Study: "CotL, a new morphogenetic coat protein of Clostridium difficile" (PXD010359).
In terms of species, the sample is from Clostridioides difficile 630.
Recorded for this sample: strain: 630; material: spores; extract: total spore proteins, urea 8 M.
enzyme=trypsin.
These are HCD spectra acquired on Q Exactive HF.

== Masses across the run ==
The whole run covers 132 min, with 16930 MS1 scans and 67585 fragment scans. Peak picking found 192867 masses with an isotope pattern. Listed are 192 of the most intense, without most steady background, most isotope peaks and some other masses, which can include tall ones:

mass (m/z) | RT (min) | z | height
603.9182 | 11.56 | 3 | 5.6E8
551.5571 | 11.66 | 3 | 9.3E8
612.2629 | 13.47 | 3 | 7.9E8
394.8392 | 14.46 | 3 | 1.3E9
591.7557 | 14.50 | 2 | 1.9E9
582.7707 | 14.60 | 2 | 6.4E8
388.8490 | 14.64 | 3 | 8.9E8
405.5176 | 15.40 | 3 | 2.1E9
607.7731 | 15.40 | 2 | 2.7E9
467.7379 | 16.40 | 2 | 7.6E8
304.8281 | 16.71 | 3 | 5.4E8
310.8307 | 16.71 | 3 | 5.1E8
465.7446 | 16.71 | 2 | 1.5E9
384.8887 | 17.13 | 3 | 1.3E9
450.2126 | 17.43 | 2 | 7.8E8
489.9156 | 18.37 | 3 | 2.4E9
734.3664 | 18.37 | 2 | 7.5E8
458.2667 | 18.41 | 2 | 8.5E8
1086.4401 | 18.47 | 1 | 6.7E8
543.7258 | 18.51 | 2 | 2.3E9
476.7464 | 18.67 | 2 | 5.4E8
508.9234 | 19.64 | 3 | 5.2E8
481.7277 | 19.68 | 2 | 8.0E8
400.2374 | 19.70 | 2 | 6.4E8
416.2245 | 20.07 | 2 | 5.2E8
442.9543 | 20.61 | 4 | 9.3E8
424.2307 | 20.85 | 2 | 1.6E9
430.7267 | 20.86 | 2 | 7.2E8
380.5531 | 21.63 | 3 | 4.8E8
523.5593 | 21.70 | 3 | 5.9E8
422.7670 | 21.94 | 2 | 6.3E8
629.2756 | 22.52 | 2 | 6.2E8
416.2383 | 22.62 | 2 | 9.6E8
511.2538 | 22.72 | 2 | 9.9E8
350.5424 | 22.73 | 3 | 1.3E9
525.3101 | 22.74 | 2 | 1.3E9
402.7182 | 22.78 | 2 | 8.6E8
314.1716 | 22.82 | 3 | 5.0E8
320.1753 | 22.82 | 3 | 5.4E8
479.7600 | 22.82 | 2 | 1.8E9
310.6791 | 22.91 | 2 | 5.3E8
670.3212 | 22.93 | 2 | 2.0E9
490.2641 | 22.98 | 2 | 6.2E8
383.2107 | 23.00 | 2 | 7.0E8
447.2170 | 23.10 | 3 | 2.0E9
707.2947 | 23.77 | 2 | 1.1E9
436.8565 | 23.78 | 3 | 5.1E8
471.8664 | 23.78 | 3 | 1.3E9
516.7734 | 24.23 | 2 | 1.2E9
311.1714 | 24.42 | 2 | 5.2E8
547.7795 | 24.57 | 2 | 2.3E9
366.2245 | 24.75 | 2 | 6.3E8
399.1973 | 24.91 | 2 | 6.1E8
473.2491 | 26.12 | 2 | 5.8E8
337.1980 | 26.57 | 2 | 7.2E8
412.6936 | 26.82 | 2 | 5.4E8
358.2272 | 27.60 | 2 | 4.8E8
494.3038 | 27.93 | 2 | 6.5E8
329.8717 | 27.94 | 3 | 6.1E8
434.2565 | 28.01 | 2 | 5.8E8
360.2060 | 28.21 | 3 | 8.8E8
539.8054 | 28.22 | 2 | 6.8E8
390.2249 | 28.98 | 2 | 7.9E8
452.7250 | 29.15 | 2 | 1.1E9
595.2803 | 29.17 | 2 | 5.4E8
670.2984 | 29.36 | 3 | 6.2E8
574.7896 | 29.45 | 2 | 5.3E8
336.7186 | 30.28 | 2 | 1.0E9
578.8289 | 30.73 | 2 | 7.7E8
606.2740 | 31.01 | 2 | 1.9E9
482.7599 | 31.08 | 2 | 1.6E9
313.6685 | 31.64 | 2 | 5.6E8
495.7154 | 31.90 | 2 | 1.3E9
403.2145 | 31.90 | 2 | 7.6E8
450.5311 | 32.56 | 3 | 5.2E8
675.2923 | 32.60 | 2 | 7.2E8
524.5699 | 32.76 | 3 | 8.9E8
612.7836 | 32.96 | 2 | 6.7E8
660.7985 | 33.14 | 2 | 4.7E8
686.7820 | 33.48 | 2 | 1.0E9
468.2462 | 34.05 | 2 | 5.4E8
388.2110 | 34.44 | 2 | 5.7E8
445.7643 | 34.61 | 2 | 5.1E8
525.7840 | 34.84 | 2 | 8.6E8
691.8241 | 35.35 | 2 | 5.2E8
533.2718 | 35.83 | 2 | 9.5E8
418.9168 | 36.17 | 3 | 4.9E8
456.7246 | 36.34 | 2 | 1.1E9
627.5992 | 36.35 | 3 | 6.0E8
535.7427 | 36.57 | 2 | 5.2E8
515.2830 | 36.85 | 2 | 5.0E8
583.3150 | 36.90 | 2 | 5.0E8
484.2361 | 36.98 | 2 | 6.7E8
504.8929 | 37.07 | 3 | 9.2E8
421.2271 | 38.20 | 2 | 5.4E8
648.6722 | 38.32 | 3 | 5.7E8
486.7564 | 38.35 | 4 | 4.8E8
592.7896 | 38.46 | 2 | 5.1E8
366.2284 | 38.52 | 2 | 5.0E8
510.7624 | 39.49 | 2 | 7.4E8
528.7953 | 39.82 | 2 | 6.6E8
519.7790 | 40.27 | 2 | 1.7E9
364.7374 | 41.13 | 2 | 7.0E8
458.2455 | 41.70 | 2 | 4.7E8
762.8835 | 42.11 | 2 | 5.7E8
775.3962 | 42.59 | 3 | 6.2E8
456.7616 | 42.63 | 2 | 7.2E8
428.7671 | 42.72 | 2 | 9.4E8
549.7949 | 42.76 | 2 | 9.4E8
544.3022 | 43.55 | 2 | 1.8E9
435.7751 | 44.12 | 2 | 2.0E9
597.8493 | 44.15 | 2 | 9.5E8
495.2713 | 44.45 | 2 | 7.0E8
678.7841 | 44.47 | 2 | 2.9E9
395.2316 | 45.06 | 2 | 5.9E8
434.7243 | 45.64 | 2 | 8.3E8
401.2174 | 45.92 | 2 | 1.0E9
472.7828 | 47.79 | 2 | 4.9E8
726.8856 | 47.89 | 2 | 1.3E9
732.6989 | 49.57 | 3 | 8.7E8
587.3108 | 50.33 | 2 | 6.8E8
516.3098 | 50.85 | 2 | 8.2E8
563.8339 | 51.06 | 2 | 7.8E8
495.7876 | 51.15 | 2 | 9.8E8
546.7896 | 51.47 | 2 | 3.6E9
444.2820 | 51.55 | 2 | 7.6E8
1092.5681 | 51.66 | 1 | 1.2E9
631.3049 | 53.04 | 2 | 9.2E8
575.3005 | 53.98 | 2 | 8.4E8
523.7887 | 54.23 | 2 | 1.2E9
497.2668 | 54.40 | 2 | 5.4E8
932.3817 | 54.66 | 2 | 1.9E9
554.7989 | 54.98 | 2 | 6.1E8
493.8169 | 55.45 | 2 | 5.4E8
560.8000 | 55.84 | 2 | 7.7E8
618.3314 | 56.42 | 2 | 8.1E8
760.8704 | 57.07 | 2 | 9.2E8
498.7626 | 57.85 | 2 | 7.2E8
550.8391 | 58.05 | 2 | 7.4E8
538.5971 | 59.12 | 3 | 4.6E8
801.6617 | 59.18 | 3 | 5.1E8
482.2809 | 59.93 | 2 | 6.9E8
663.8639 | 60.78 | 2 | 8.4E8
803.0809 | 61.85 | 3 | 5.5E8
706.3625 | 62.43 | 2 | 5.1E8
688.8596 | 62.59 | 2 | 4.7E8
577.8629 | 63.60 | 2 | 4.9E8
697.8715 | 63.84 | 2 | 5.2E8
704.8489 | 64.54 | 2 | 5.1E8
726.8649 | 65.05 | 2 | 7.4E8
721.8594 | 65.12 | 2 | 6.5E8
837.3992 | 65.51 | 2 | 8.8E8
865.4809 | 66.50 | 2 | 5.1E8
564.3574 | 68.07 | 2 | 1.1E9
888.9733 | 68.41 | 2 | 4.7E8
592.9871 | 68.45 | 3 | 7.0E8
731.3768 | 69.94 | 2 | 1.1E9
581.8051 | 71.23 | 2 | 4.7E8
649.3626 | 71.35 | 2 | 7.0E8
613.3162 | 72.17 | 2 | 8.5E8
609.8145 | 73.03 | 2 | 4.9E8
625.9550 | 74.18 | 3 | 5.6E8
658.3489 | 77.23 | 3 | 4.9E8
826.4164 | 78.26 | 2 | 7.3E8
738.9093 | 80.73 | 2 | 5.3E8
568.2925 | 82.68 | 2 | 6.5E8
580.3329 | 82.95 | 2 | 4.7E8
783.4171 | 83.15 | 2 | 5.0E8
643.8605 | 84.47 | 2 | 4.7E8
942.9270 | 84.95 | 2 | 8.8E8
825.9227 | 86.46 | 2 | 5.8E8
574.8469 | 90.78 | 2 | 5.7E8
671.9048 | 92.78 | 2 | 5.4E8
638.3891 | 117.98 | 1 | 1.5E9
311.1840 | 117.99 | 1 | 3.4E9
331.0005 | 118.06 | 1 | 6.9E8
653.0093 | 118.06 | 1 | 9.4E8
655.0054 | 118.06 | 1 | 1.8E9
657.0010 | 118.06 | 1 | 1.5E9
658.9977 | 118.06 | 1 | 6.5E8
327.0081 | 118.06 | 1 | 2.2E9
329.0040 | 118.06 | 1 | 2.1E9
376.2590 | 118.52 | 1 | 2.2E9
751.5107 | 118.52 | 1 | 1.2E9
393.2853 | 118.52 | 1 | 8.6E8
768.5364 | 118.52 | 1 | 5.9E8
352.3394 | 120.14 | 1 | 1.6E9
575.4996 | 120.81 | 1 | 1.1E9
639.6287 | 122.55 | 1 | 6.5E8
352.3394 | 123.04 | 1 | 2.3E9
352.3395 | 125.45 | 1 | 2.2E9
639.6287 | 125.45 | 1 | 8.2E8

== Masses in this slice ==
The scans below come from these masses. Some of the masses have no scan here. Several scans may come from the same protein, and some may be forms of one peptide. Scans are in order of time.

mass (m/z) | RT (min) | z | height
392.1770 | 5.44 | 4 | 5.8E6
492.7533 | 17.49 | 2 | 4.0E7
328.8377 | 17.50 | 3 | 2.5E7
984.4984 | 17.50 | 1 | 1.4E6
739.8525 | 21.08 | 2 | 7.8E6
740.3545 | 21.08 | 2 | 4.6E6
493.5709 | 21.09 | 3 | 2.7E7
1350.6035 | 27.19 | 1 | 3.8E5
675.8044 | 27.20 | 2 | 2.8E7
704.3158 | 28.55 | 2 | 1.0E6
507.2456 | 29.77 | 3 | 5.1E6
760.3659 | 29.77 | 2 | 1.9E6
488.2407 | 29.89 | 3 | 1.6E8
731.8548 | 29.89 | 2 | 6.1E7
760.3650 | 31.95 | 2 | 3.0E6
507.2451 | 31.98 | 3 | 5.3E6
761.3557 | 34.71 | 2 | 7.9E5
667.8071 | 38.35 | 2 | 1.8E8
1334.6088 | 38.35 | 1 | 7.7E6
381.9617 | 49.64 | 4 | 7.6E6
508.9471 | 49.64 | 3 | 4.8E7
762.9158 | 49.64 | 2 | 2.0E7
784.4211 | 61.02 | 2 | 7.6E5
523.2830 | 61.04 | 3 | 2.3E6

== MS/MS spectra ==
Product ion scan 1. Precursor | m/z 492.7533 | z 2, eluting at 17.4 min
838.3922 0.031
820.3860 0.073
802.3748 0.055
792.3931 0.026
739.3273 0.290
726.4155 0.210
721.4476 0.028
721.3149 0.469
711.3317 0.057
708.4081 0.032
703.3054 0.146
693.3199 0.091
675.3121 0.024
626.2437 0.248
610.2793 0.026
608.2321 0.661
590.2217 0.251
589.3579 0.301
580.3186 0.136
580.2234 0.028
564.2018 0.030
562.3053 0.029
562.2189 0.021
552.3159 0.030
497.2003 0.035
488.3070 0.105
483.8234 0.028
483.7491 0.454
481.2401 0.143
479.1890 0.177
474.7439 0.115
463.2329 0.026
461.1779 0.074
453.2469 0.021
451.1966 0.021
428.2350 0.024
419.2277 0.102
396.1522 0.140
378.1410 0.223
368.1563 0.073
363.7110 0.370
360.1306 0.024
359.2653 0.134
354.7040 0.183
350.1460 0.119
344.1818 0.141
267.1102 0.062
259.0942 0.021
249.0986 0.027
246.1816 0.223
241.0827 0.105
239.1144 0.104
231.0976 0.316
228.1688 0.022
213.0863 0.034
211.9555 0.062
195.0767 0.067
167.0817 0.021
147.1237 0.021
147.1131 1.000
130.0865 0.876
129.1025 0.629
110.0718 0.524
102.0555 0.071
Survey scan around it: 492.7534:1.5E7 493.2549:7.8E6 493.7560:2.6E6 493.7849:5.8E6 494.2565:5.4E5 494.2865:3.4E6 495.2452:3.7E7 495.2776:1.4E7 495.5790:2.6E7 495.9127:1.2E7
Candidates:
1. EEHTELVK - 99%
From: (R)-2-hydroxyisocaproyl-CoA dehydratase beta subunit (hadC, Q5U923)
Peak annotations: 102.0555 -> a1+ | 110.0718 -> H immonium | 129.1025 -> y1-H2O+ | 130.0865 -> y1-NH3+ | 147.1131 -> y1+ | 228.1688 -> y2-H2O+ | 231.0976 -> a2+ | 239.1144 -> internal-HT | 241.0827 -> b2-H2O+ | 246.1816 -> y2+ | 249.0986 -> internal-EH-H2O | 259.0942 -> b2+ | 267.1102 -> internal-EH | 344.1818 -> internal-TEL | 354.7040 -> y6-H2O++ | 359.2653 -> y3+ | 363.7110 -> y6++ | 368.1563 -> a3+ | 378.1410 -> b3-H2O+ | 396.1522 -> b3+ | 419.2277 -> y7-H2O++ | 428.2350 -> y7++ | 479.1890 -> b4-H2O+ | 481.2401 -> internal-HTEL | 483.7491 -> p-H2O++ | 488.3070 -> y4+ | 497.2003 -> b4+ | 589.3579 -> y5+ | 608.2321 -> b5-H2O+ | 626.2437 -> b5+ | 708.4081 -> y6-H2O+ | 711.3317 -> a6+ | 721.3149 -> b6-H2O+ | 726.4155 -> y6+ | 739.3273 -> b6+ | 820.3860 -> b7-H2O+ | 838.3922 -> b7+

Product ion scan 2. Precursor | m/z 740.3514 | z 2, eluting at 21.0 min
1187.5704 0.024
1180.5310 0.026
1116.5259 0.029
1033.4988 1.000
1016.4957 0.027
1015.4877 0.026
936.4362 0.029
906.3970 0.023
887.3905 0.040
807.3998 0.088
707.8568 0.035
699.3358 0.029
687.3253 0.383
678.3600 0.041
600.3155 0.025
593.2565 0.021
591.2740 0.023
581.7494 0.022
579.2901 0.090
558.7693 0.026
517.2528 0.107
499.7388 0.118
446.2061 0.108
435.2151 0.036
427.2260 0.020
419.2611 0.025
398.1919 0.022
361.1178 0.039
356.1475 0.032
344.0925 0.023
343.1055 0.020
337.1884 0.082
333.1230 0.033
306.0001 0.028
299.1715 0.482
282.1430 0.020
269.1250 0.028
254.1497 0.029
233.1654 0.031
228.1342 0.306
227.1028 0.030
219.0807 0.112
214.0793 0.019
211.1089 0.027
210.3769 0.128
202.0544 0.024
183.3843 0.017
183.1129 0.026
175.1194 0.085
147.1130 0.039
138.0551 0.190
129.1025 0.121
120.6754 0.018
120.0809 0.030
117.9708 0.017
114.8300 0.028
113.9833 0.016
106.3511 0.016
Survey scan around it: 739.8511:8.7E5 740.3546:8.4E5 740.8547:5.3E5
Candidates:
1. LNAM[Oxidation]PEEVC[Carbamidomethyl]SGKK as its M+1 isotope - 99%
From: (R)-2-hydroxyisocaproyl-CoA dehydratase beta subunit (hadC, Q5U923)
Peak annotations: 129.1025 -> y1-H2O+ | 147.1130 -> y1+ | 211.1089 -> b2-NH3+ | 219.0807 -> internal-AM[Oxidation] | 227.1028 -> internal-PE | 228.1342 -> b2+ | 282.1430 -> b3-NH3+ | 299.1715 -> b3+ | 333.1230 -> internal-NAM[Oxidation] | 356.1475 -> internal-PEE | 419.2611 -> y4+ | 446.2061 -> b4+ | 517.2528 -> y9++ | 579.2901 -> y5+ | 678.3600 -> y6+ | 707.8568 -> p-CH4SO++ | 807.3998 -> y7+ | 936.4362 -> y8+ | 1015.4877 -> y9-H2O+ | 1016.4957 -> y9-H2O+ iso1 | 1033.4988 -> y9+ | 1180.5310 -> y10+ | 1187.5704 -> y11-CH4SO+

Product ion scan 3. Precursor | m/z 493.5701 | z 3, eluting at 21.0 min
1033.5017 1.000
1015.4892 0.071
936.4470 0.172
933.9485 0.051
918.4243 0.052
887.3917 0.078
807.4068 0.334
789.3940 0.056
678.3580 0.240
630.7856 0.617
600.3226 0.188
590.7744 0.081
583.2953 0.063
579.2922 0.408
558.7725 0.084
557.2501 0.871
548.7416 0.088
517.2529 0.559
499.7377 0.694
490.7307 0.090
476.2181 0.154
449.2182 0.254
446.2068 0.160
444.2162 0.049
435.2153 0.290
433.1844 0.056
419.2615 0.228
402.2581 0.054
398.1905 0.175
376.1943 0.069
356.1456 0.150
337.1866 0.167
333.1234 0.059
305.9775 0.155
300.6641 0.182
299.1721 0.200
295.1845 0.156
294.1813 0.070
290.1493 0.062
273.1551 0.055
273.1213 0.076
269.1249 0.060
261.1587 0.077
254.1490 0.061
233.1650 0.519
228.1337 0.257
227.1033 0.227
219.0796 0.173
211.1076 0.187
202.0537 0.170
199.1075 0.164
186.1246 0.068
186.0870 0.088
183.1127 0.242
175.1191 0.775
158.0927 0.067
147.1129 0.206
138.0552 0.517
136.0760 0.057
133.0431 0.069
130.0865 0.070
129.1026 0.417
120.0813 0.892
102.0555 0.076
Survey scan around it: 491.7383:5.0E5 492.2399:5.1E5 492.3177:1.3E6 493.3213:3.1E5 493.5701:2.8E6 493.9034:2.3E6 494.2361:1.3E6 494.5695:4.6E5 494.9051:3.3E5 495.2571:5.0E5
Candidates:
1. LNAM[Oxidation]PEEVC[Carbamidomethyl]SGKK - 99%
From: (R)-2-hydroxyisocaproyl-CoA dehydratase beta subunit (hadC, Q5U923)
Peak annotations: 102.0555 -> E immonium | 129.1026 -> y1-H2O+ | 130.0865 -> y1-NH3+ | 133.0431 -> C(cam) immonium | 147.1129 -> y1+ | 211.1076 -> b2-NH3+ | 228.1337 -> b2+ | 273.1551 -> internal-SGK | 290.1493 -> y5++ | 299.1721 -> b3+ | 333.1234 -> internal-NAM[Oxidation] | 356.1456 -> internal-PEE | 419.2615 -> y4+ | 433.1844 -> internal-C[Carbamidomethyl]SGK | 446.2068 -> b4+ | 517.2529 -> y9++ | 558.7725 -> y10-CH4SO++ | 579.2922 -> y5+ | 590.7744 -> y10++ | 678.3580 -> y6+ | 789.3940 -> y7-H2O+ | 807.4068 -> y7+ | 936.4470 -> y8+ | 1015.4892 -> y9-H2O+ | 1033.5017 -> y9+

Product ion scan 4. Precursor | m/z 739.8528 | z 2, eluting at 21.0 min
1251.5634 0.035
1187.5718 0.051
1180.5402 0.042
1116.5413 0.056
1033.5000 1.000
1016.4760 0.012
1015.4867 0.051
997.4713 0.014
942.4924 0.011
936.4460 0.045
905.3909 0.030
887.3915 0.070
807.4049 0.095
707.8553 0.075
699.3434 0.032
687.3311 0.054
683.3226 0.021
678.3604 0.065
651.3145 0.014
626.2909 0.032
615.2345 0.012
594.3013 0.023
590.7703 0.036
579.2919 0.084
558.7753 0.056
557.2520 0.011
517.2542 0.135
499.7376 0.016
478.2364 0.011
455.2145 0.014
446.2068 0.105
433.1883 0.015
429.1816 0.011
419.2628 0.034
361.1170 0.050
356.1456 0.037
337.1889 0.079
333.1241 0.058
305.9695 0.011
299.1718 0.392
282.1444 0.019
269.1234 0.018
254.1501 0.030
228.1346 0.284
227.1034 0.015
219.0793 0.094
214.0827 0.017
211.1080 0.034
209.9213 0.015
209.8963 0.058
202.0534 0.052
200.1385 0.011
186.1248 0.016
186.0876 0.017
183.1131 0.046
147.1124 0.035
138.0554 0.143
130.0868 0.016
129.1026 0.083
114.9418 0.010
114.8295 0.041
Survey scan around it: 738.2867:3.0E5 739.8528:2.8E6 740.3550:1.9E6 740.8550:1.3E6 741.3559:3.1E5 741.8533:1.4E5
The same neutral mass as scan 3, in a different charge state and at about the same time. Shared peaks include that scan's y4+, y5+, y6+, y7+, y8+, y9+, y9++ and y10++.
Candidates:
1. LNAM[Oxidation]PEEVC[Carbamidomethyl]SGKK - 99%
From: (R)-2-hydroxyisocaproyl-CoA dehydratase beta subunit (hadC, Q5U923)
Peak annotations: 129.1026 -> y1-H2O+ | 130.0868 -> y1-NH3+ | 147.1124 -> y1+ | 186.0876 -> internal-NA | 186.1248 -> internal-GK | 200.1385 -> a2+ | 211.1080 -> b2-NH3+ | 219.0793 -> internal-AM[Oxidation] | 227.1034 -> internal-PE | 228.1346 -> b2+ | 282.1444 -> b3-NH3+ | 299.1718 -> b3+ | 333.1241 -> internal-NAM[Oxidation] | 356.1456 -> internal-PEE | 419.2628 -> y4+ | 429.1816 -> b4-NH3+ | 433.1883 -> internal-C[Carbamidomethyl]SGK | 446.2068 -> b4+ | 455.2145 -> internal-PEEV | 517.2542 -> y9++ | 558.7753 -> y10-CH4SO++ | 579.2919 -> y5+ | 590.7703 -> y10++ | 626.2909 -> y11++ | 678.3604 -> y6+ | 707.8553 -> p-CH4SO++ | 807.4049 -> y7+ | 936.4460 -> y8+ | 1015.4867 -> y9-H2O+ | 1016.4760 -> y9-NH3+ | 1033.5000 -> y9+ | 1116.5413 -> y10-CH4SO+ | 1180.5402 -> y10+ | 1187.5718 -> y11-CH4SO+ | 1251.5634 -> y11+

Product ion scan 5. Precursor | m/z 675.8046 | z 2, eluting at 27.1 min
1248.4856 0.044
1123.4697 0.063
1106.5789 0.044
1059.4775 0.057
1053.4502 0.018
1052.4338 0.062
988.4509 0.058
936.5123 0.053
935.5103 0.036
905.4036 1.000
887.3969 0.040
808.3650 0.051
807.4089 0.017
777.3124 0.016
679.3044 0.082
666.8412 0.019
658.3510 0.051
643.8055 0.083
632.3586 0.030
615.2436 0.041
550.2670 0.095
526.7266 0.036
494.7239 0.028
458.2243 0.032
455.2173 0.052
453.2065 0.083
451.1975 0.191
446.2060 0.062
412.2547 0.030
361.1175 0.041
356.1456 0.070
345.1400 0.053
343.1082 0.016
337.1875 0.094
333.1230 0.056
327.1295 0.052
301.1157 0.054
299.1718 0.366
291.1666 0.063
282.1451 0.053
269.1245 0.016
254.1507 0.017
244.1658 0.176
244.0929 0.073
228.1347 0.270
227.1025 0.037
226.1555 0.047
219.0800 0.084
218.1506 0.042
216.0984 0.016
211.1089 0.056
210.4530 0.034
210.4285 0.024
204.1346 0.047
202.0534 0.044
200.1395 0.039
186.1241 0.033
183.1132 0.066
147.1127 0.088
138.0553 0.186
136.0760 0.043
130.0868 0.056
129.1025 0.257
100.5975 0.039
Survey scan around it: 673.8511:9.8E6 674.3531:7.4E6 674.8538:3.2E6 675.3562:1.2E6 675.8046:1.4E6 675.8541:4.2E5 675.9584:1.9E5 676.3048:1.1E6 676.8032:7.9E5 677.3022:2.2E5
Against scan 3, the neutral mass is about 128.09 Da lighter. Recurring here: that scan's b2+, b3+, b4+ and y1+. Shifted by that mass: scan 3's y4+ to 291.1666 (y3+ here), y5+ to 451.1975 (y4+ here), y6+ to 550.2670 (y5+ here), y7+ to 679.3044 (y6+ here), y9+ to 905.4036 (y8+ here).
Candidates:
1. LNAM[Oxidation]PEEVC[Carbamidomethyl]SGK - 99%
From: (R)-2-hydroxyisocaproyl-CoA dehydratase beta subunit (hadC, Q5U923)
Peak annotations: 129.1025 -> y1-H2O+ | 130.0868 -> y1-NH3+ | 147.1127 -> y1+ | 186.1241 -> y2-H2O+ | 200.1395 -> a2+ | 204.1346 -> y2+ | 211.1089 -> b2-NH3+ | 219.0800 -> internal-AM[Oxidation] | 227.1025 -> internal-PE | 228.1347 -> b2+ | 282.1451 -> b3-NH3+ | 291.1666 -> y3+ | 299.1718 -> b3+ | 333.1230 -> internal-NAM[Oxidation] | 356.1456 -> internal-PEE | 446.2060 -> b4+ | 451.1975 -> y4+ | 453.2065 -> y8++ | 455.2173 -> internal-PEEV | 494.7239 -> y9-CH4SO++ | 526.7266 -> y9++ | 550.2670 -> y5+ | 615.2436 -> internal-PEEVC[Carbamidomethyl] | 643.8055 -> p-CH4SO++ | 679.3044 -> y6+ | 887.3969 -> y8-H2O+ | 905.4036 -> y8+ | 1052.4338 -> y9+ | 1059.4775 -> y10-CH4SO+ | 1123.4697 -> y10+

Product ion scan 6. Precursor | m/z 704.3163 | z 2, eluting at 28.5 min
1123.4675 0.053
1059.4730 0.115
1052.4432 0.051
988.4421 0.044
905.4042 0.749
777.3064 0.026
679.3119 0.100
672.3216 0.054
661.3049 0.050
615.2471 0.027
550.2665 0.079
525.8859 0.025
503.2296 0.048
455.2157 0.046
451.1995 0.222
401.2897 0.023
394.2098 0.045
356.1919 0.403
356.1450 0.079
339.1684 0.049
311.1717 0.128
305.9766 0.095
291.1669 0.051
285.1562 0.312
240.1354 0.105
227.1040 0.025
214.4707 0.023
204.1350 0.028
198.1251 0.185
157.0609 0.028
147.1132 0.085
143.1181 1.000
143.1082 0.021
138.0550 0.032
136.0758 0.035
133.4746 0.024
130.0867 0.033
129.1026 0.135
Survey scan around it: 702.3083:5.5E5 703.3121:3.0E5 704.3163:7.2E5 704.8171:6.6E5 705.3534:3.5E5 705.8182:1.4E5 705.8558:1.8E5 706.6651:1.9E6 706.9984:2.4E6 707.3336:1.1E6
Against scan 5, this peptide measures about 57.02 Da heavier. The peaks in common include scan 5's y1+, y2+, y3+, y4+, y5+, y6+, y8+ and y9+. Shifted by that mass: scan 5's b2+ to 285.1562, b3+ to 356.1919, b4+ to 503.2296.
Candidates:
1. [Carbamidomethyl]-LNAM[Oxidation]PEEVC[Carbamidomethyl]SGK - 70%
From: (R)-2-hydroxyisocaproyl-CoA dehydratase beta subunit (hadC, Q5U923), if the peptide is right
Peak annotations: 129.1026 -> y1-H2O+ | 130.0867 -> y1-NH3+ | 143.1181 -> a1+ | 147.1132 -> y1+ | 204.1350 -> y2+ | 227.1040 -> internal-PE | 285.1562 -> b2+ | 291.1669 -> y3+ | 339.1684 -> b3-NH3+ | 356.1450 -> internal-PEE | 356.1919 -> b3+ | 451.1995 -> y4+ | 455.2157 -> internal-PEEV | 503.2296 -> b4+ | 550.2665 -> y5+ | 615.2471 -> internal-PEEVC[Carbamidomethyl] | 661.3049 -> y6-H2O+ | 672.3216 -> p-CH4SO++ | 679.3119 -> y6+ | 905.4042 -> y8+ | 988.4421 -> y9-CH4SO+ | 1052.4432 -> y9+ | 1059.4730 -> y10-CH4SO+

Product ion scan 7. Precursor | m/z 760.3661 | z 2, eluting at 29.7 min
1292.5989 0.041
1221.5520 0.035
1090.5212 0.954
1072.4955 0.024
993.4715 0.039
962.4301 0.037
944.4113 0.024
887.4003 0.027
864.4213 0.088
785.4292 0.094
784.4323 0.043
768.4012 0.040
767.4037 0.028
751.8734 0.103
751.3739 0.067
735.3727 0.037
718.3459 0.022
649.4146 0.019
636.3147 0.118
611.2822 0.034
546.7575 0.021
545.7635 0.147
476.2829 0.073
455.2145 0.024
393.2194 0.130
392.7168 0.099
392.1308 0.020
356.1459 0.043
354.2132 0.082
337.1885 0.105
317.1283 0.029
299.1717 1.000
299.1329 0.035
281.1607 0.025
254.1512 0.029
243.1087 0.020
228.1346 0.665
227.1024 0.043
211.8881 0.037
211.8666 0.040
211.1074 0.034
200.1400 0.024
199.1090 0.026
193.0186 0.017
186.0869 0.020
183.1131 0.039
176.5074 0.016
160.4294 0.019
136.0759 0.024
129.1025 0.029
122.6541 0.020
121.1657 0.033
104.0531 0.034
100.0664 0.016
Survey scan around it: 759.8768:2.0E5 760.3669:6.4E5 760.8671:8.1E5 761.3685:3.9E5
Against scan 4, this peptide measures about 41.03 Da heavier. The peaks in common include scan 4's b2+ and b3+. Moved by the same mass, divided by the ion's charge: scan 4's y10+ to 1221.5520, y10++ to 611.2822, y11+ to 1292.5989.
Candidates:
1. LNAMPEEVC[Carbamidomethyl]SGK[Carbamidomethyl]K - 70%
From: (R)-2-hydroxyisocaproyl-CoA dehydratase beta subunit (hadC, Q5U923), if the peptide is right
Peak annotations: 104.0531 -> M immonium | 129.1025 -> y1-H2O+ | 186.0869 -> internal-NA | 199.1090 -> internal-PE-CO | 200.1400 -> a2+ | 211.1074 -> b2-NH3+ | 227.1024 -> internal-PE | 228.1346 -> b2+ | 281.1607 -> b3-H2O+ | 299.1717 -> b3+ | 317.1283 -> internal-NAM | 356.1459 -> internal-PEE | 455.2145 -> internal-PEEV | 476.2829 -> y4+ | 545.7635 -> y9++ | 611.2822 -> y10++ | 636.3147 -> y5+ | 864.4213 -> y7+ | 993.4715 -> y8+ | 1090.5212 -> y9+ | 1221.5520 -> y10+ | 1292.5989 -> y11+

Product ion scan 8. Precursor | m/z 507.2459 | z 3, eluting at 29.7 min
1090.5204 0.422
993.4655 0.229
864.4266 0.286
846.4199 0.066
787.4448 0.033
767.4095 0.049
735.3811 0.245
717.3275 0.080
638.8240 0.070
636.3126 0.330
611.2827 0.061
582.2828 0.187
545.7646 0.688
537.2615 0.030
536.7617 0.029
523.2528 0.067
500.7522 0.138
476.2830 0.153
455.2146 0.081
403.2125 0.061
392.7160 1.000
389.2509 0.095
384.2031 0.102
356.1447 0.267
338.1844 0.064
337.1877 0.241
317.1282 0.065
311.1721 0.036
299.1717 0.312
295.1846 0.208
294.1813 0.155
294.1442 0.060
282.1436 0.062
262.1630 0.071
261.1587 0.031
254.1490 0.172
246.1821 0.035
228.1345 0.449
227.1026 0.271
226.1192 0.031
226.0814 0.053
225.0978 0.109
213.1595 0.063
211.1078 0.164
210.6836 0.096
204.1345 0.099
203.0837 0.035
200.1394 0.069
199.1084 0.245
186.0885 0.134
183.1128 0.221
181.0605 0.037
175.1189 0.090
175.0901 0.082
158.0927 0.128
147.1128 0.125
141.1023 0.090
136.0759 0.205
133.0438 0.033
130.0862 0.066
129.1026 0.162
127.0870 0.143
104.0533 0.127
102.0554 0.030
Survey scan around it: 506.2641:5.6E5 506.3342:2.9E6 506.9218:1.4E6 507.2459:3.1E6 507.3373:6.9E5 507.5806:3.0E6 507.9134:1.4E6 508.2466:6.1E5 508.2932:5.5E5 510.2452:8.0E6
Against scan 4, this peptide measures about 41.02 Da heavier. The peaks in common include scan 4's b2+, b3+ and y1+. Shifted by that mass, divided by the ion's charge: scan 4's y10++ to 611.2827.
Candidates:
1. LNAMPEEVC[Carbamidomethyl]SGK[Carbamidomethyl]K - 75%
From: (R)-2-hydroxyisocaproyl-CoA dehydratase beta subunit (hadC, Q5U923), if the peptide is right
Peak annotations: 102.0554 -> E immonium | 104.0533 -> M immonium | 129.1026 -> y1-H2O+ | 130.0862 -> y1-NH3+ | 133.0438 -> C(cam) immonium | 147.1128 -> y1+ | 158.0927 -> internal-NA-CO | 175.0901 -> internal-AM-CO | 186.0885 -> internal-NA | 199.1084 -> internal-PE-CO | 200.1394 -> a2+ | 203.0837 -> internal-AM | 211.1078 -> b2-NH3+ | 227.1026 -> internal-PE | 228.1345 -> b2+ | 282.1436 -> b3-NH3+ | 299.1717 -> b3+ | 317.1282 -> internal-NAM | 356.1447 -> internal-PEE | 389.2509 -> y3+ | 455.2146 -> internal-PEEV | 476.2830 -> y4+ | 536.7617 -> y9-H2O++ | 537.2615 -> y9-H2O++ iso1 | 545.7646 -> y9++ | 611.2827 -> y10++ | 636.3126 -> y5+ | 735.3811 -> y6+ | 846.4199 -> y7-H2O+ | 864.4266 -> y7+ | 993.4655 -> y8+ | 1090.5204 -> y9+

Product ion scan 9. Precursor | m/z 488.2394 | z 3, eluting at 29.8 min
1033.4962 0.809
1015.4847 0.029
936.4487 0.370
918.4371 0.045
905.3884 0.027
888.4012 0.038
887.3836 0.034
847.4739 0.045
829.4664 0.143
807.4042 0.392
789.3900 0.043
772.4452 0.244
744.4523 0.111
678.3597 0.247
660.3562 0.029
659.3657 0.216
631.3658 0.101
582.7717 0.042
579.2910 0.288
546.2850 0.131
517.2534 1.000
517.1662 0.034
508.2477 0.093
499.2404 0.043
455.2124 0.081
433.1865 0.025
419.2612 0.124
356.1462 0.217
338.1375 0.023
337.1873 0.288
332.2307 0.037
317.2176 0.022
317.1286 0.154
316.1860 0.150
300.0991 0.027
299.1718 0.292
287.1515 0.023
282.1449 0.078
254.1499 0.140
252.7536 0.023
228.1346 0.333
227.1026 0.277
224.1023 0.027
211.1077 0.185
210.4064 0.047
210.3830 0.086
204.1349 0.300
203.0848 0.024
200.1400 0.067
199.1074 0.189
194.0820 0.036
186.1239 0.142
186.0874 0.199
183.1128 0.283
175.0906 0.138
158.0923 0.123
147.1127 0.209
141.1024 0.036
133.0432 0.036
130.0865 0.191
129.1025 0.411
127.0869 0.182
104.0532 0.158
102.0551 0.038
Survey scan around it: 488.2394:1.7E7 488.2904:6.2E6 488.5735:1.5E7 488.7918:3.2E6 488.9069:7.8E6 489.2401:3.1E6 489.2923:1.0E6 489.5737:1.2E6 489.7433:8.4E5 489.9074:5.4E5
Relative to scan 3, this peptide measures about 15.99 Da lighter. Shared peaks include that scan's y1+, y4+, y5+, y6+, y7+, y8+, y9+ and y9++. Moved by the same mass, divided by the ion's charge: that scan's y10++ to 582.7717.
Candidates:
1. LNAMPEEVC[Carbamidomethyl]SGKK - 99%
From: (R)-2-hydroxyisocaproyl-CoA dehydratase beta subunit (hadC, Q5U923)
Peak annotations: 102.0551 -> E immonium | 104.0532 -> M immonium | 129.1025 -> y1-H2O+ | 130.0865 -> y1-NH3+ | 133.0432 -> C(cam) immonium | 147.1127 -> y1+ | 158.0923 -> internal-NA-CO | 175.0906 -> internal-AM-CO | 186.0874 -> internal-NA | 186.1239 -> internal-GK | 199.1074 -> internal-PE-CO | 200.1400 -> a2+ | 203.0848 -> internal-AM | 211.1077 -> b2-NH3+ | 227.1026 -> internal-PE | 228.1346 -> b2+ | 282.1449 -> b3-NH3+ | 299.1718 -> b3+ | 317.1286 -> internal-NAM | 332.2307 -> y3+ | 338.1375 -> internal-PEE-H2O | 356.1462 -> internal-PEE | 419.2612 -> y4+ | 433.1865 -> internal-C[Carbamidomethyl]SGK | 455.2124 -> internal-PEEV | 508.2477 -> y9-H2O++ | 517.2534 -> y9++ | 579.2910 -> y5+ | 582.7717 -> y10++ | 660.3562 -> y6-H2O+ | 678.3597 -> y6+ | 789.3900 -> y7-H2O+ | 807.4042 -> y7+ | 918.4371 -> y8-H2O+ | 936.4487 -> y8+ | 1015.4847 -> y9-H2O+ | 1033.4962 -> y9+

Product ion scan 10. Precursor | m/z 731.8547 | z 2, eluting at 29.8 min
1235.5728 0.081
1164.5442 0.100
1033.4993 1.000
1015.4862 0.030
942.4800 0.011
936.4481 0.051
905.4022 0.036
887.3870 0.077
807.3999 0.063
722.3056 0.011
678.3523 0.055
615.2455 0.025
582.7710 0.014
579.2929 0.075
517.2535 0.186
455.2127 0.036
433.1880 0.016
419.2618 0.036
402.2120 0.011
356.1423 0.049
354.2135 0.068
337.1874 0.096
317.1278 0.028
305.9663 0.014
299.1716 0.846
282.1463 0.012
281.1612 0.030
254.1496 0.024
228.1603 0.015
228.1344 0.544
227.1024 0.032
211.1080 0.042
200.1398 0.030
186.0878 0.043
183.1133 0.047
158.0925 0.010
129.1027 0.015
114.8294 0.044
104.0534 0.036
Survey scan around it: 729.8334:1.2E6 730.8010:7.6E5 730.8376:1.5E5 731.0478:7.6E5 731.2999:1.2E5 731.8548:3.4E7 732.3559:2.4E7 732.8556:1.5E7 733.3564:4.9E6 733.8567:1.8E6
The same neutral mass as scan 9, at another charge and at about the same time. Shared peaks include that scan's b3+, y4+, y5+, y7+, y8+, y9+, y9++ and y10++.
Candidates:
1. LNAMPEEVC[Carbamidomethyl]SGKK - 99%
From: (R)-2-hydroxyisocaproyl-CoA dehydratase beta subunit (hadC, Q5U923)
Peak annotations: 104.0534 -> M immonium | 129.1027 -> y1-H2O+ | 158.0925 -> internal-NA-CO | 186.0878 -> internal-NA | 200.1398 -> a2+ | 211.1080 -> b2-NH3+ | 227.1024 -> internal-PE | 228.1344 -> b2+ | 281.1612 -> b3-H2O+ | 282.1463 -> b3-NH3+ | 299.1716 -> b3+ | 317.1278 -> internal-NAM | 419.2618 -> y4+ | 433.1880 -> internal-C[Carbamidomethyl]SGK | 455.2127 -> internal-PEEV | 517.2535 -> y9++ | 579.2929 -> y5+ | 582.7710 -> y10++ | 615.2455 -> internal-PEEVC[Carbamidomethyl] | 807.3999 -> y7+ | 936.4481 -> y8+ | 1015.4862 -> y9-H2O+ | 1033.4993 -> y9+ | 1164.5442 -> y10+ | 1235.5728 -> y11+

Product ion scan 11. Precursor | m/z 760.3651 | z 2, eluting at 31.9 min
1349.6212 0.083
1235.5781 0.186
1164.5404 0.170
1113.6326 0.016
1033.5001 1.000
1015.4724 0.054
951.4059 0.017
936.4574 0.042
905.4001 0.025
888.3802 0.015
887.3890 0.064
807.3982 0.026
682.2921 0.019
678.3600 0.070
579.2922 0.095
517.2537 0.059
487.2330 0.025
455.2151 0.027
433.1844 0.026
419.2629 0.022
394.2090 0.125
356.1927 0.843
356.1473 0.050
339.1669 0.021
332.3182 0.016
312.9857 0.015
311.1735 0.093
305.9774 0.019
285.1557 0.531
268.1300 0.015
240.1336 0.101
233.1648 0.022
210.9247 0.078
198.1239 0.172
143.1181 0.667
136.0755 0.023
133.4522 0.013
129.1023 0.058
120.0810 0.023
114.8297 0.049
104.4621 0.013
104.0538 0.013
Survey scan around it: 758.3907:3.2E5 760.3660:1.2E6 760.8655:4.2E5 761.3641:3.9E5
Against scan 9, this peptide measures about 57.02 Da heavier. Shared peaks include scan 9's y4+, y5+, y6+, y7+, y9+ and y9++. Shifted by that mass: scan 9's b2+ to 285.1557, b3+ to 356.1927.
Candidates:
1. [Carbamidomethyl]-LNAMPEEVC[Carbamidomethyl]SGKK - 80%
From: (R)-2-hydroxyisocaproyl-CoA dehydratase beta subunit (hadC, Q5U923), if the peptide is right
Peak annotations: 104.0538 -> M immonium | 129.1023 -> y1-H2O+ | 143.1181 -> a1+ | 268.1300 -> b2-NH3+ | 285.1557 -> b2+ | 339.1669 -> b3-NH3+ | 356.1473 -> internal-PEE | 356.1927 -> b3+ | 419.2629 -> y4+ | 433.1844 -> internal-C[Carbamidomethyl]SGK | 455.2151 -> internal-PEEV | 487.2330 -> b4+ | 517.2537 -> y9++ | 579.2922 -> y5+ | 678.3600 -> y6+ | 807.3982 -> y7+ | 1033.5001 -> y9+ | 1164.5404 -> y10+ | 1235.5781 -> y11+ | 1349.6212 -> y12+

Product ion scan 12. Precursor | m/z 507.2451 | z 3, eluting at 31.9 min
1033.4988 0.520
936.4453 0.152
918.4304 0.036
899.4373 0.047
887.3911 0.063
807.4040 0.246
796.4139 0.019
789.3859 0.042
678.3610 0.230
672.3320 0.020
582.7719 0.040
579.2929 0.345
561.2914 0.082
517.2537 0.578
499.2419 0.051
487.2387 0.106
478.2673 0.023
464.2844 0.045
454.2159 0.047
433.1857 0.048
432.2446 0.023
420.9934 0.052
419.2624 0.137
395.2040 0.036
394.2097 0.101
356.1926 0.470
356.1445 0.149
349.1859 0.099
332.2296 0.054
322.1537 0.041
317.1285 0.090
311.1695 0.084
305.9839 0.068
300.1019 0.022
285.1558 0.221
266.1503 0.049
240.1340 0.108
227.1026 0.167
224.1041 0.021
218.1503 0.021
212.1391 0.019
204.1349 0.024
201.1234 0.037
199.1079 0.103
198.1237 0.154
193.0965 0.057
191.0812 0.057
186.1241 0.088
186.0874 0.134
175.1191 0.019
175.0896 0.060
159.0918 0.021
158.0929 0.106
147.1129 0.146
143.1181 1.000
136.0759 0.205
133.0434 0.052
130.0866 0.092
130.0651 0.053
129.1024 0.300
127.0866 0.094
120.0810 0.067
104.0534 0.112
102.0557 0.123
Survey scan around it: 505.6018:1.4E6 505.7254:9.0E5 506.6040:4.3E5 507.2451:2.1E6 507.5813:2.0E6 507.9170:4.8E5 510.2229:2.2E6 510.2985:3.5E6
Against scan 9, the neutral mass is about 57.02 Da heavier. The peaks in common include that scan's y4+, y5+, y6+, y7+, y8+, y9+, y9++ and y10++. Shifted by that mass: scan 9's b2+ to 285.1558, b3+ to 356.1926.
Candidates:
1. [Carbamidomethyl]-LNAMPEEVC[Carbamidomethyl]SGKK - 75%
From: (R)-2-hydroxyisocaproyl-CoA dehydratase beta subunit (hadC, Q5U923), if the peptide is right
Peak annotations: 102.0557 -> E immonium | 104.0534 -> M immonium | 129.1024 -> y1-H2O+ | 130.0866 -> y1-NH3+ | 133.0434 -> C(cam) immonium | 143.1181 -> a1+ | 147.1129 -> y1+ | 158.0929 -> internal-NA-CO | 186.0874 -> internal-NA | 186.1241 -> internal-GK | 199.1079 -> internal-PE-CO | 227.1026 -> internal-PE | 285.1558 -> b2+ | 317.1285 -> internal-NAM | 332.2296 -> y3+ | 356.1445 -> internal-PEE | 356.1926 -> b3+ | 395.2040 -> y7-H2O++ | 419.2624 -> y4+ | 433.1857 -> internal-C[Carbamidomethyl]SGK | 487.2387 -> b4+ | 517.2537 -> y9++ | 579.2929 -> y5+ | 582.7719 -> y10++ | 678.3610 -> y6+ | 789.3859 -> y7-H2O+ | 807.4040 -> y7+ | 918.4304 -> y8-H2O+ | 936.4453 -> y8+ | 1033.4988 -> y9+

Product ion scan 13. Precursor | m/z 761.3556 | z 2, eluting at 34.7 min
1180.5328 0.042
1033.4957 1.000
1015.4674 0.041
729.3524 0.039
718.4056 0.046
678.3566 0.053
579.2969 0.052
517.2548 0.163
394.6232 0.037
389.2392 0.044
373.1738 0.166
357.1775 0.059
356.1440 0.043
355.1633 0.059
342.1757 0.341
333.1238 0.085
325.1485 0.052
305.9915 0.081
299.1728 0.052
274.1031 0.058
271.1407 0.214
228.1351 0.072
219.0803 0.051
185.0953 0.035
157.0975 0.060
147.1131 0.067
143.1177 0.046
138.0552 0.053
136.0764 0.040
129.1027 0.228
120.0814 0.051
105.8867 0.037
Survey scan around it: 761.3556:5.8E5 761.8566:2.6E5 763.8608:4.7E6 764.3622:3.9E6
Relative to scan 4, this peptide measures about 43.01 Da heavier. Shared peaks include scan 4's y1+, y5+, y6+, y9+, y9++ and y10+. Shifted by that mass: scan 4's b2+ to 271.1407, b3+ to 342.1757.
Candidates:
1. [Carbamyl]-LNAM[Oxidation]PEEVC[Carbamidomethyl]SGKK - 85%
From: (R)-2-hydroxyisocaproyl-CoA dehydratase beta subunit (hadC, Q5U923)
Peak annotations: 129.1027 -> a1+ | 147.1131 -> y1+ | 157.0975 -> b1+ | 219.0803 -> internal-AM[Oxidation] | 271.1407 -> b2+ | 325.1485 -> b3-NH3+ | 333.1238 -> internal-NAM[Oxidation] | 342.1757 -> b3+ | 356.1440 -> internal-PEE | 517.2548 -> y9++ | 579.2969 -> y5+ | 678.3566 -> y6+ | 729.3524 -> p-CH4SO++ | 1033.4957 -> y9+ | 1180.5328 -> y10+

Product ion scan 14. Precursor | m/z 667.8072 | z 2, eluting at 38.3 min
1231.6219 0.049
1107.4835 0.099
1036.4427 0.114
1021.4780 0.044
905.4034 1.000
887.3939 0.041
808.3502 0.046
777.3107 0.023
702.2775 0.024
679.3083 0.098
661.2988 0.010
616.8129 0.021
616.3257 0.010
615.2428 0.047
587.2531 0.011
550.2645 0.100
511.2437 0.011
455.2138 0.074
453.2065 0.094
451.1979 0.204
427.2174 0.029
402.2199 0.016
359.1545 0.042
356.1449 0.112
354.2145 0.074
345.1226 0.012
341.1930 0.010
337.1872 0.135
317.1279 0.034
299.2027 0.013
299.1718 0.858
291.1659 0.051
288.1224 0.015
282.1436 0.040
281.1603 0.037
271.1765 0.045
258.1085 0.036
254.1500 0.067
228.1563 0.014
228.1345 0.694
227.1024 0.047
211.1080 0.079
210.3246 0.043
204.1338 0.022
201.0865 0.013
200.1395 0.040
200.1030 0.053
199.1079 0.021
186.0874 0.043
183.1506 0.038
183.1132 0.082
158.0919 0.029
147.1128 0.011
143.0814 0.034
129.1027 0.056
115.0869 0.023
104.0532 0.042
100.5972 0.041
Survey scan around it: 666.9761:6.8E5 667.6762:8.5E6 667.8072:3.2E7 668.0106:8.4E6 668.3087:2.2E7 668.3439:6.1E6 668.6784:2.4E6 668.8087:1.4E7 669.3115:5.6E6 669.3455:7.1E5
Against scan 5, this peptide measures about 15.99 Da lighter. Shared peaks include that scan's y1+, y2+, y3+, y4+, y5+, y6+, y8+ and y8++. Shifted by that mass: scan 5's y9+ to 1036.4427, y10+ to 1107.4835.
Candidates:
1. LNAMPEEVC[Carbamidomethyl]SGK - 99%
From: (R)-2-hydroxyisocaproyl-CoA dehydratase beta subunit (hadC, Q5U923)
Peak annotations: 104.0532 -> M immonium | 129.1027 -> y1-H2O+ | 147.1128 -> y1+ | 158.0919 -> internal-NA-CO | 186.0874 -> internal-NA | 199.1079 -> internal-PE-CO | 200.1395 -> a2+ | 204.1338 -> y2+ | 211.1080 -> b2-NH3+ | 227.1024 -> internal-PE | 228.1345 -> b2+ | 271.1765 -> a3+ | 281.1603 -> b3-H2O+ | 282.1436 -> b3-NH3+ | 291.1659 -> y3+ | 299.1718 -> b3+ | 317.1279 -> internal-NAM | 356.1449 -> internal-PEE | 451.1979 -> y4+ | 453.2065 -> y8++ | 455.2138 -> internal-PEEV | 550.2645 -> y5+ | 615.2428 -> internal-PEEVC[Carbamidomethyl] | 661.2988 -> y6-H2O+ | 679.3083 -> y6+ | 702.2775 -> internal-PEEVC[Carbamidomethyl]S | 808.3502 -> y7+ | 887.3939 -> y8-H2O+ | 905.4034 -> y8+ | 1036.4427 -> y9+ | 1107.4835 -> y10+

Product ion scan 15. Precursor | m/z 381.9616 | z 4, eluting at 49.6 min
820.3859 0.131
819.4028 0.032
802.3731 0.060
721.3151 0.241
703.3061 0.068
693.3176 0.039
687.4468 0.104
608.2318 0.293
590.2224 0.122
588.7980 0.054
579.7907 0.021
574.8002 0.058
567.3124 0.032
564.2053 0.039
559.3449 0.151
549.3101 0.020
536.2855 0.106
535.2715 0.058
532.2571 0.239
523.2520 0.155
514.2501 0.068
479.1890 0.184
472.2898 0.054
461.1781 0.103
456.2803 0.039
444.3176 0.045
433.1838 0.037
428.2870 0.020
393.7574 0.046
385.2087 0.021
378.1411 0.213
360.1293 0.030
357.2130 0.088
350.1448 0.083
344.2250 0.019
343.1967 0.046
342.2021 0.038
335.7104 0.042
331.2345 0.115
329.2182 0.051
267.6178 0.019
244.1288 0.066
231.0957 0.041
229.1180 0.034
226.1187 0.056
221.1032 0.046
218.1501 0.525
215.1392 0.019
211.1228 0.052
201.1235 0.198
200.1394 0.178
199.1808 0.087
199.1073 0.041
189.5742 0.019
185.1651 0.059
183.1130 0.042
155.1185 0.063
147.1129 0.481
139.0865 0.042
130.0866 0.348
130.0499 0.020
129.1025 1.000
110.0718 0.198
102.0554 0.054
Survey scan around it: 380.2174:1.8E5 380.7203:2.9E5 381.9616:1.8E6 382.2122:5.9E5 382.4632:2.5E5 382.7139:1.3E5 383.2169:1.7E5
Candidates:
1. EEHTELVKDLIAK - 99%
From: (R)-2-hydroxyisocaproyl-CoA dehydratase beta subunit (hadC, Q5U923)
Peak annotations: 102.0554 -> a1+ | 110.0718 -> H immonium | 129.1025 -> y1-H2O+ | 130.0866 -> y1-NH3+ | 147.1129 -> y1+ | 189.5742 -> b3-H2O++ | 200.1394 -> y2-H2O+ | 201.1235 -> y2-NH3+ | 218.1501 -> y2+ | 229.1180 -> internal-DL | 231.0957 -> a2+ | 244.1288 -> internal-KD | 331.2345 -> y3+ | 335.7104 -> y6-NH3++ | 342.2021 -> internal-ELV | 343.1967 -> internal-VKD | 344.2250 -> y6++ | 357.2130 -> internal-KDL | 378.1411 -> b3-H2O+ | 393.7574 -> y7++ | 444.3176 -> y4+ | 456.2803 -> internal-LVKD | 479.1890 -> b4-H2O+ | 532.2571 -> b9-H2O++ | 559.3449 -> y5+ | 588.7980 -> b10-H2O++ | 608.2318 -> b5-H2O+ | 687.4468 -> y6+ | 721.3151 -> b6-H2O+ | 820.3859 -> b7-H2O+

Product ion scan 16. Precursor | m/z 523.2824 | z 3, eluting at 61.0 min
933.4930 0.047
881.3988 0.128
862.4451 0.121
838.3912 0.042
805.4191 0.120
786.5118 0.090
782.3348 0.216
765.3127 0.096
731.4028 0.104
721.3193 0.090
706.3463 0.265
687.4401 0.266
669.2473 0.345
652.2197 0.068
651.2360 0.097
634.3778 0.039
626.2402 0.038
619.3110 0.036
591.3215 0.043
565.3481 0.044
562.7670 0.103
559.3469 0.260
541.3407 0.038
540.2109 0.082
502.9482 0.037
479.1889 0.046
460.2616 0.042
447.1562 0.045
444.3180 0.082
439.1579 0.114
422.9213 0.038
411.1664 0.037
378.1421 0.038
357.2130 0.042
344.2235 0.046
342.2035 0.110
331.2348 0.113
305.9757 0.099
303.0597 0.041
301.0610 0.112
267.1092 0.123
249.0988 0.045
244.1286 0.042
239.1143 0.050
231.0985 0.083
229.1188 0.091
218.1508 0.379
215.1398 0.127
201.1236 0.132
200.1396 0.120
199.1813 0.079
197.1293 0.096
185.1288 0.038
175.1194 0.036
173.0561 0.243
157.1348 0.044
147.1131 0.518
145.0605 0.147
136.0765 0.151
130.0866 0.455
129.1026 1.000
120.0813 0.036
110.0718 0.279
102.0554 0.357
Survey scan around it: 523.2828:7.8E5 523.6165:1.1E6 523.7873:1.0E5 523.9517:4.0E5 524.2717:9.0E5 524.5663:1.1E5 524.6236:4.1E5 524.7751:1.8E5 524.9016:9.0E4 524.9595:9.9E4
Compared with scan 15, this peptide measures about 43.01 Da heavier. The peaks in common include scan 15's y1+, y2+, y3+, y4+, y5+, y6+ and y6++.
Candidates:
1. [Carbamyl]-EEHTELVKDLIAK - 90%
From: (R)-2-hydroxyisocaproyl-CoA dehydratase beta subunit (hadC, Q5U923)
Peak annotations: 102.0554 -> E immonium | 110.0718 -> H immonium | 129.1026 -> y1-H2O+ | 130.0866 -> y1-NH3+ | 145.0605 -> a1+ | 147.1131 -> y1+ | 157.1348 -> internal-IA-CO | 173.0561 -> b1+ | 185.1288 -> internal-IA | 200.1396 -> y2-H2O+ | 201.1236 -> y2-NH3+ | 218.1508 -> y2+ | 229.1188 -> internal-DL | 231.0985 -> internal-TE | 239.1143 -> internal-HT | 244.1286 -> internal-KD | 249.0988 -> internal-EH-H2O | 267.1092 -> internal-EH | 331.2348 -> y3+ | 342.2035 -> internal-ELV | 344.2235 -> y6++ | 357.2130 -> internal-KDL | 411.1664 -> a3+ | 422.9213 -> y11+++ | 439.1579 -> b3+ | 444.3180 -> y4+ | 540.2109 -> b4+ | 541.3407 -> y5-H2O+ | 559.3469 -> y5+ | 562.7670 -> b9++ | 565.3481 -> y10++ | 619.3110 -> b10++ | 651.2360 -> b5-H2O+ | 669.2473 -> b5+ | 687.4401 -> y6+ | 782.3348 -> b6+ | 786.5118 -> y7+ | 881.3988 -> b7+

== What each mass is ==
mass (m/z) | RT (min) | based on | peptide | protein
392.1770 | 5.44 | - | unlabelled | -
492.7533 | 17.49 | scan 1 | EEHTELVK | hadC
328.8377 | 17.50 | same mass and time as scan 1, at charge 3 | EEHTELVK | hadC
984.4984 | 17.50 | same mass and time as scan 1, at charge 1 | EEHTELVK | hadC
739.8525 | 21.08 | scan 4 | LNAM[Oxidation]PEEVC[Carbamidomethyl]SGKK | hadC
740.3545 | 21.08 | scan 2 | LNAM[Oxidation]PEEVC[Carbamidomethyl]SGKK as its M+1 isotope | hadC
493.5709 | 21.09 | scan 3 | LNAM[Oxidation]PEEVC[Carbamidomethyl]SGKK | hadC
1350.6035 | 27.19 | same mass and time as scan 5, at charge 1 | LNAM[Oxidation]PEEVC[Carbamidomethyl]SGK | hadC
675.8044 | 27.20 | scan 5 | LNAM[Oxidation]PEEVC[Carbamidomethyl]SGK | hadC
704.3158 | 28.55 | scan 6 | [Carbamidomethyl]-LNAM[Oxidation]PEEVC[Carbamidomethyl]SGK (uncertain) | hadC, if the peptide is right
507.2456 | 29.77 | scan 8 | LNAMPEEVC[Carbamidomethyl]SGK[Carbamidomethyl]K (uncertain) | hadC, if the peptide is right
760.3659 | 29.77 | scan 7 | LNAMPEEVC[Carbamidomethyl]SGK[Carbamidomethyl]K (uncertain) | hadC, if the peptide is right
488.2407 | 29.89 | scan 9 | LNAMPEEVC[Carbamidomethyl]SGKK | hadC
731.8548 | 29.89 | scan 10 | LNAMPEEVC[Carbamidomethyl]SGKK | hadC
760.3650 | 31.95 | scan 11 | [Carbamidomethyl]-LNAMPEEVC[Carbamidomethyl]SGKK (uncertain) | hadC, if the peptide is right
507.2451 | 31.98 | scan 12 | [Carbamidomethyl]-LNAMPEEVC[Carbamidomethyl]SGKK (uncertain) | hadC, if the peptide is right
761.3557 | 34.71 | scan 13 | [Carbamyl]-LNAM[Oxidation]PEEVC[Carbamidomethyl]SGKK | hadC
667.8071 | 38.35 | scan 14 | LNAMPEEVC[Carbamidomethyl]SGK | hadC
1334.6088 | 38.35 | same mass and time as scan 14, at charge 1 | LNAMPEEVC[Carbamidomethyl]SGK | hadC
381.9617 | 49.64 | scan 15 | EEHTELVKDLIAK | hadC
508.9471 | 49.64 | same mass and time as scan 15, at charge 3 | EEHTELVKDLIAK | hadC
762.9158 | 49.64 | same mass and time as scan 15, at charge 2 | EEHTELVKDLIAK | hadC
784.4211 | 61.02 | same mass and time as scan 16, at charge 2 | [Carbamyl]-EEHTELVKDLIAK | hadC
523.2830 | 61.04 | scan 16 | [Carbamyl]-EEHTELVKDLIAK | hadC

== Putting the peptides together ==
- Scans 1, 2, 3, 4, 5, 9, 10, 13, 14, 15 and 16: 4 peptides of (R)-2-hydroxyisocaproyl-CoA dehydratase beta subunit (hadC, Q5U923). These scans cover residues 206-231 of its 375 residues. Scans 6, 7, 8, 11 and 12 may belong here too.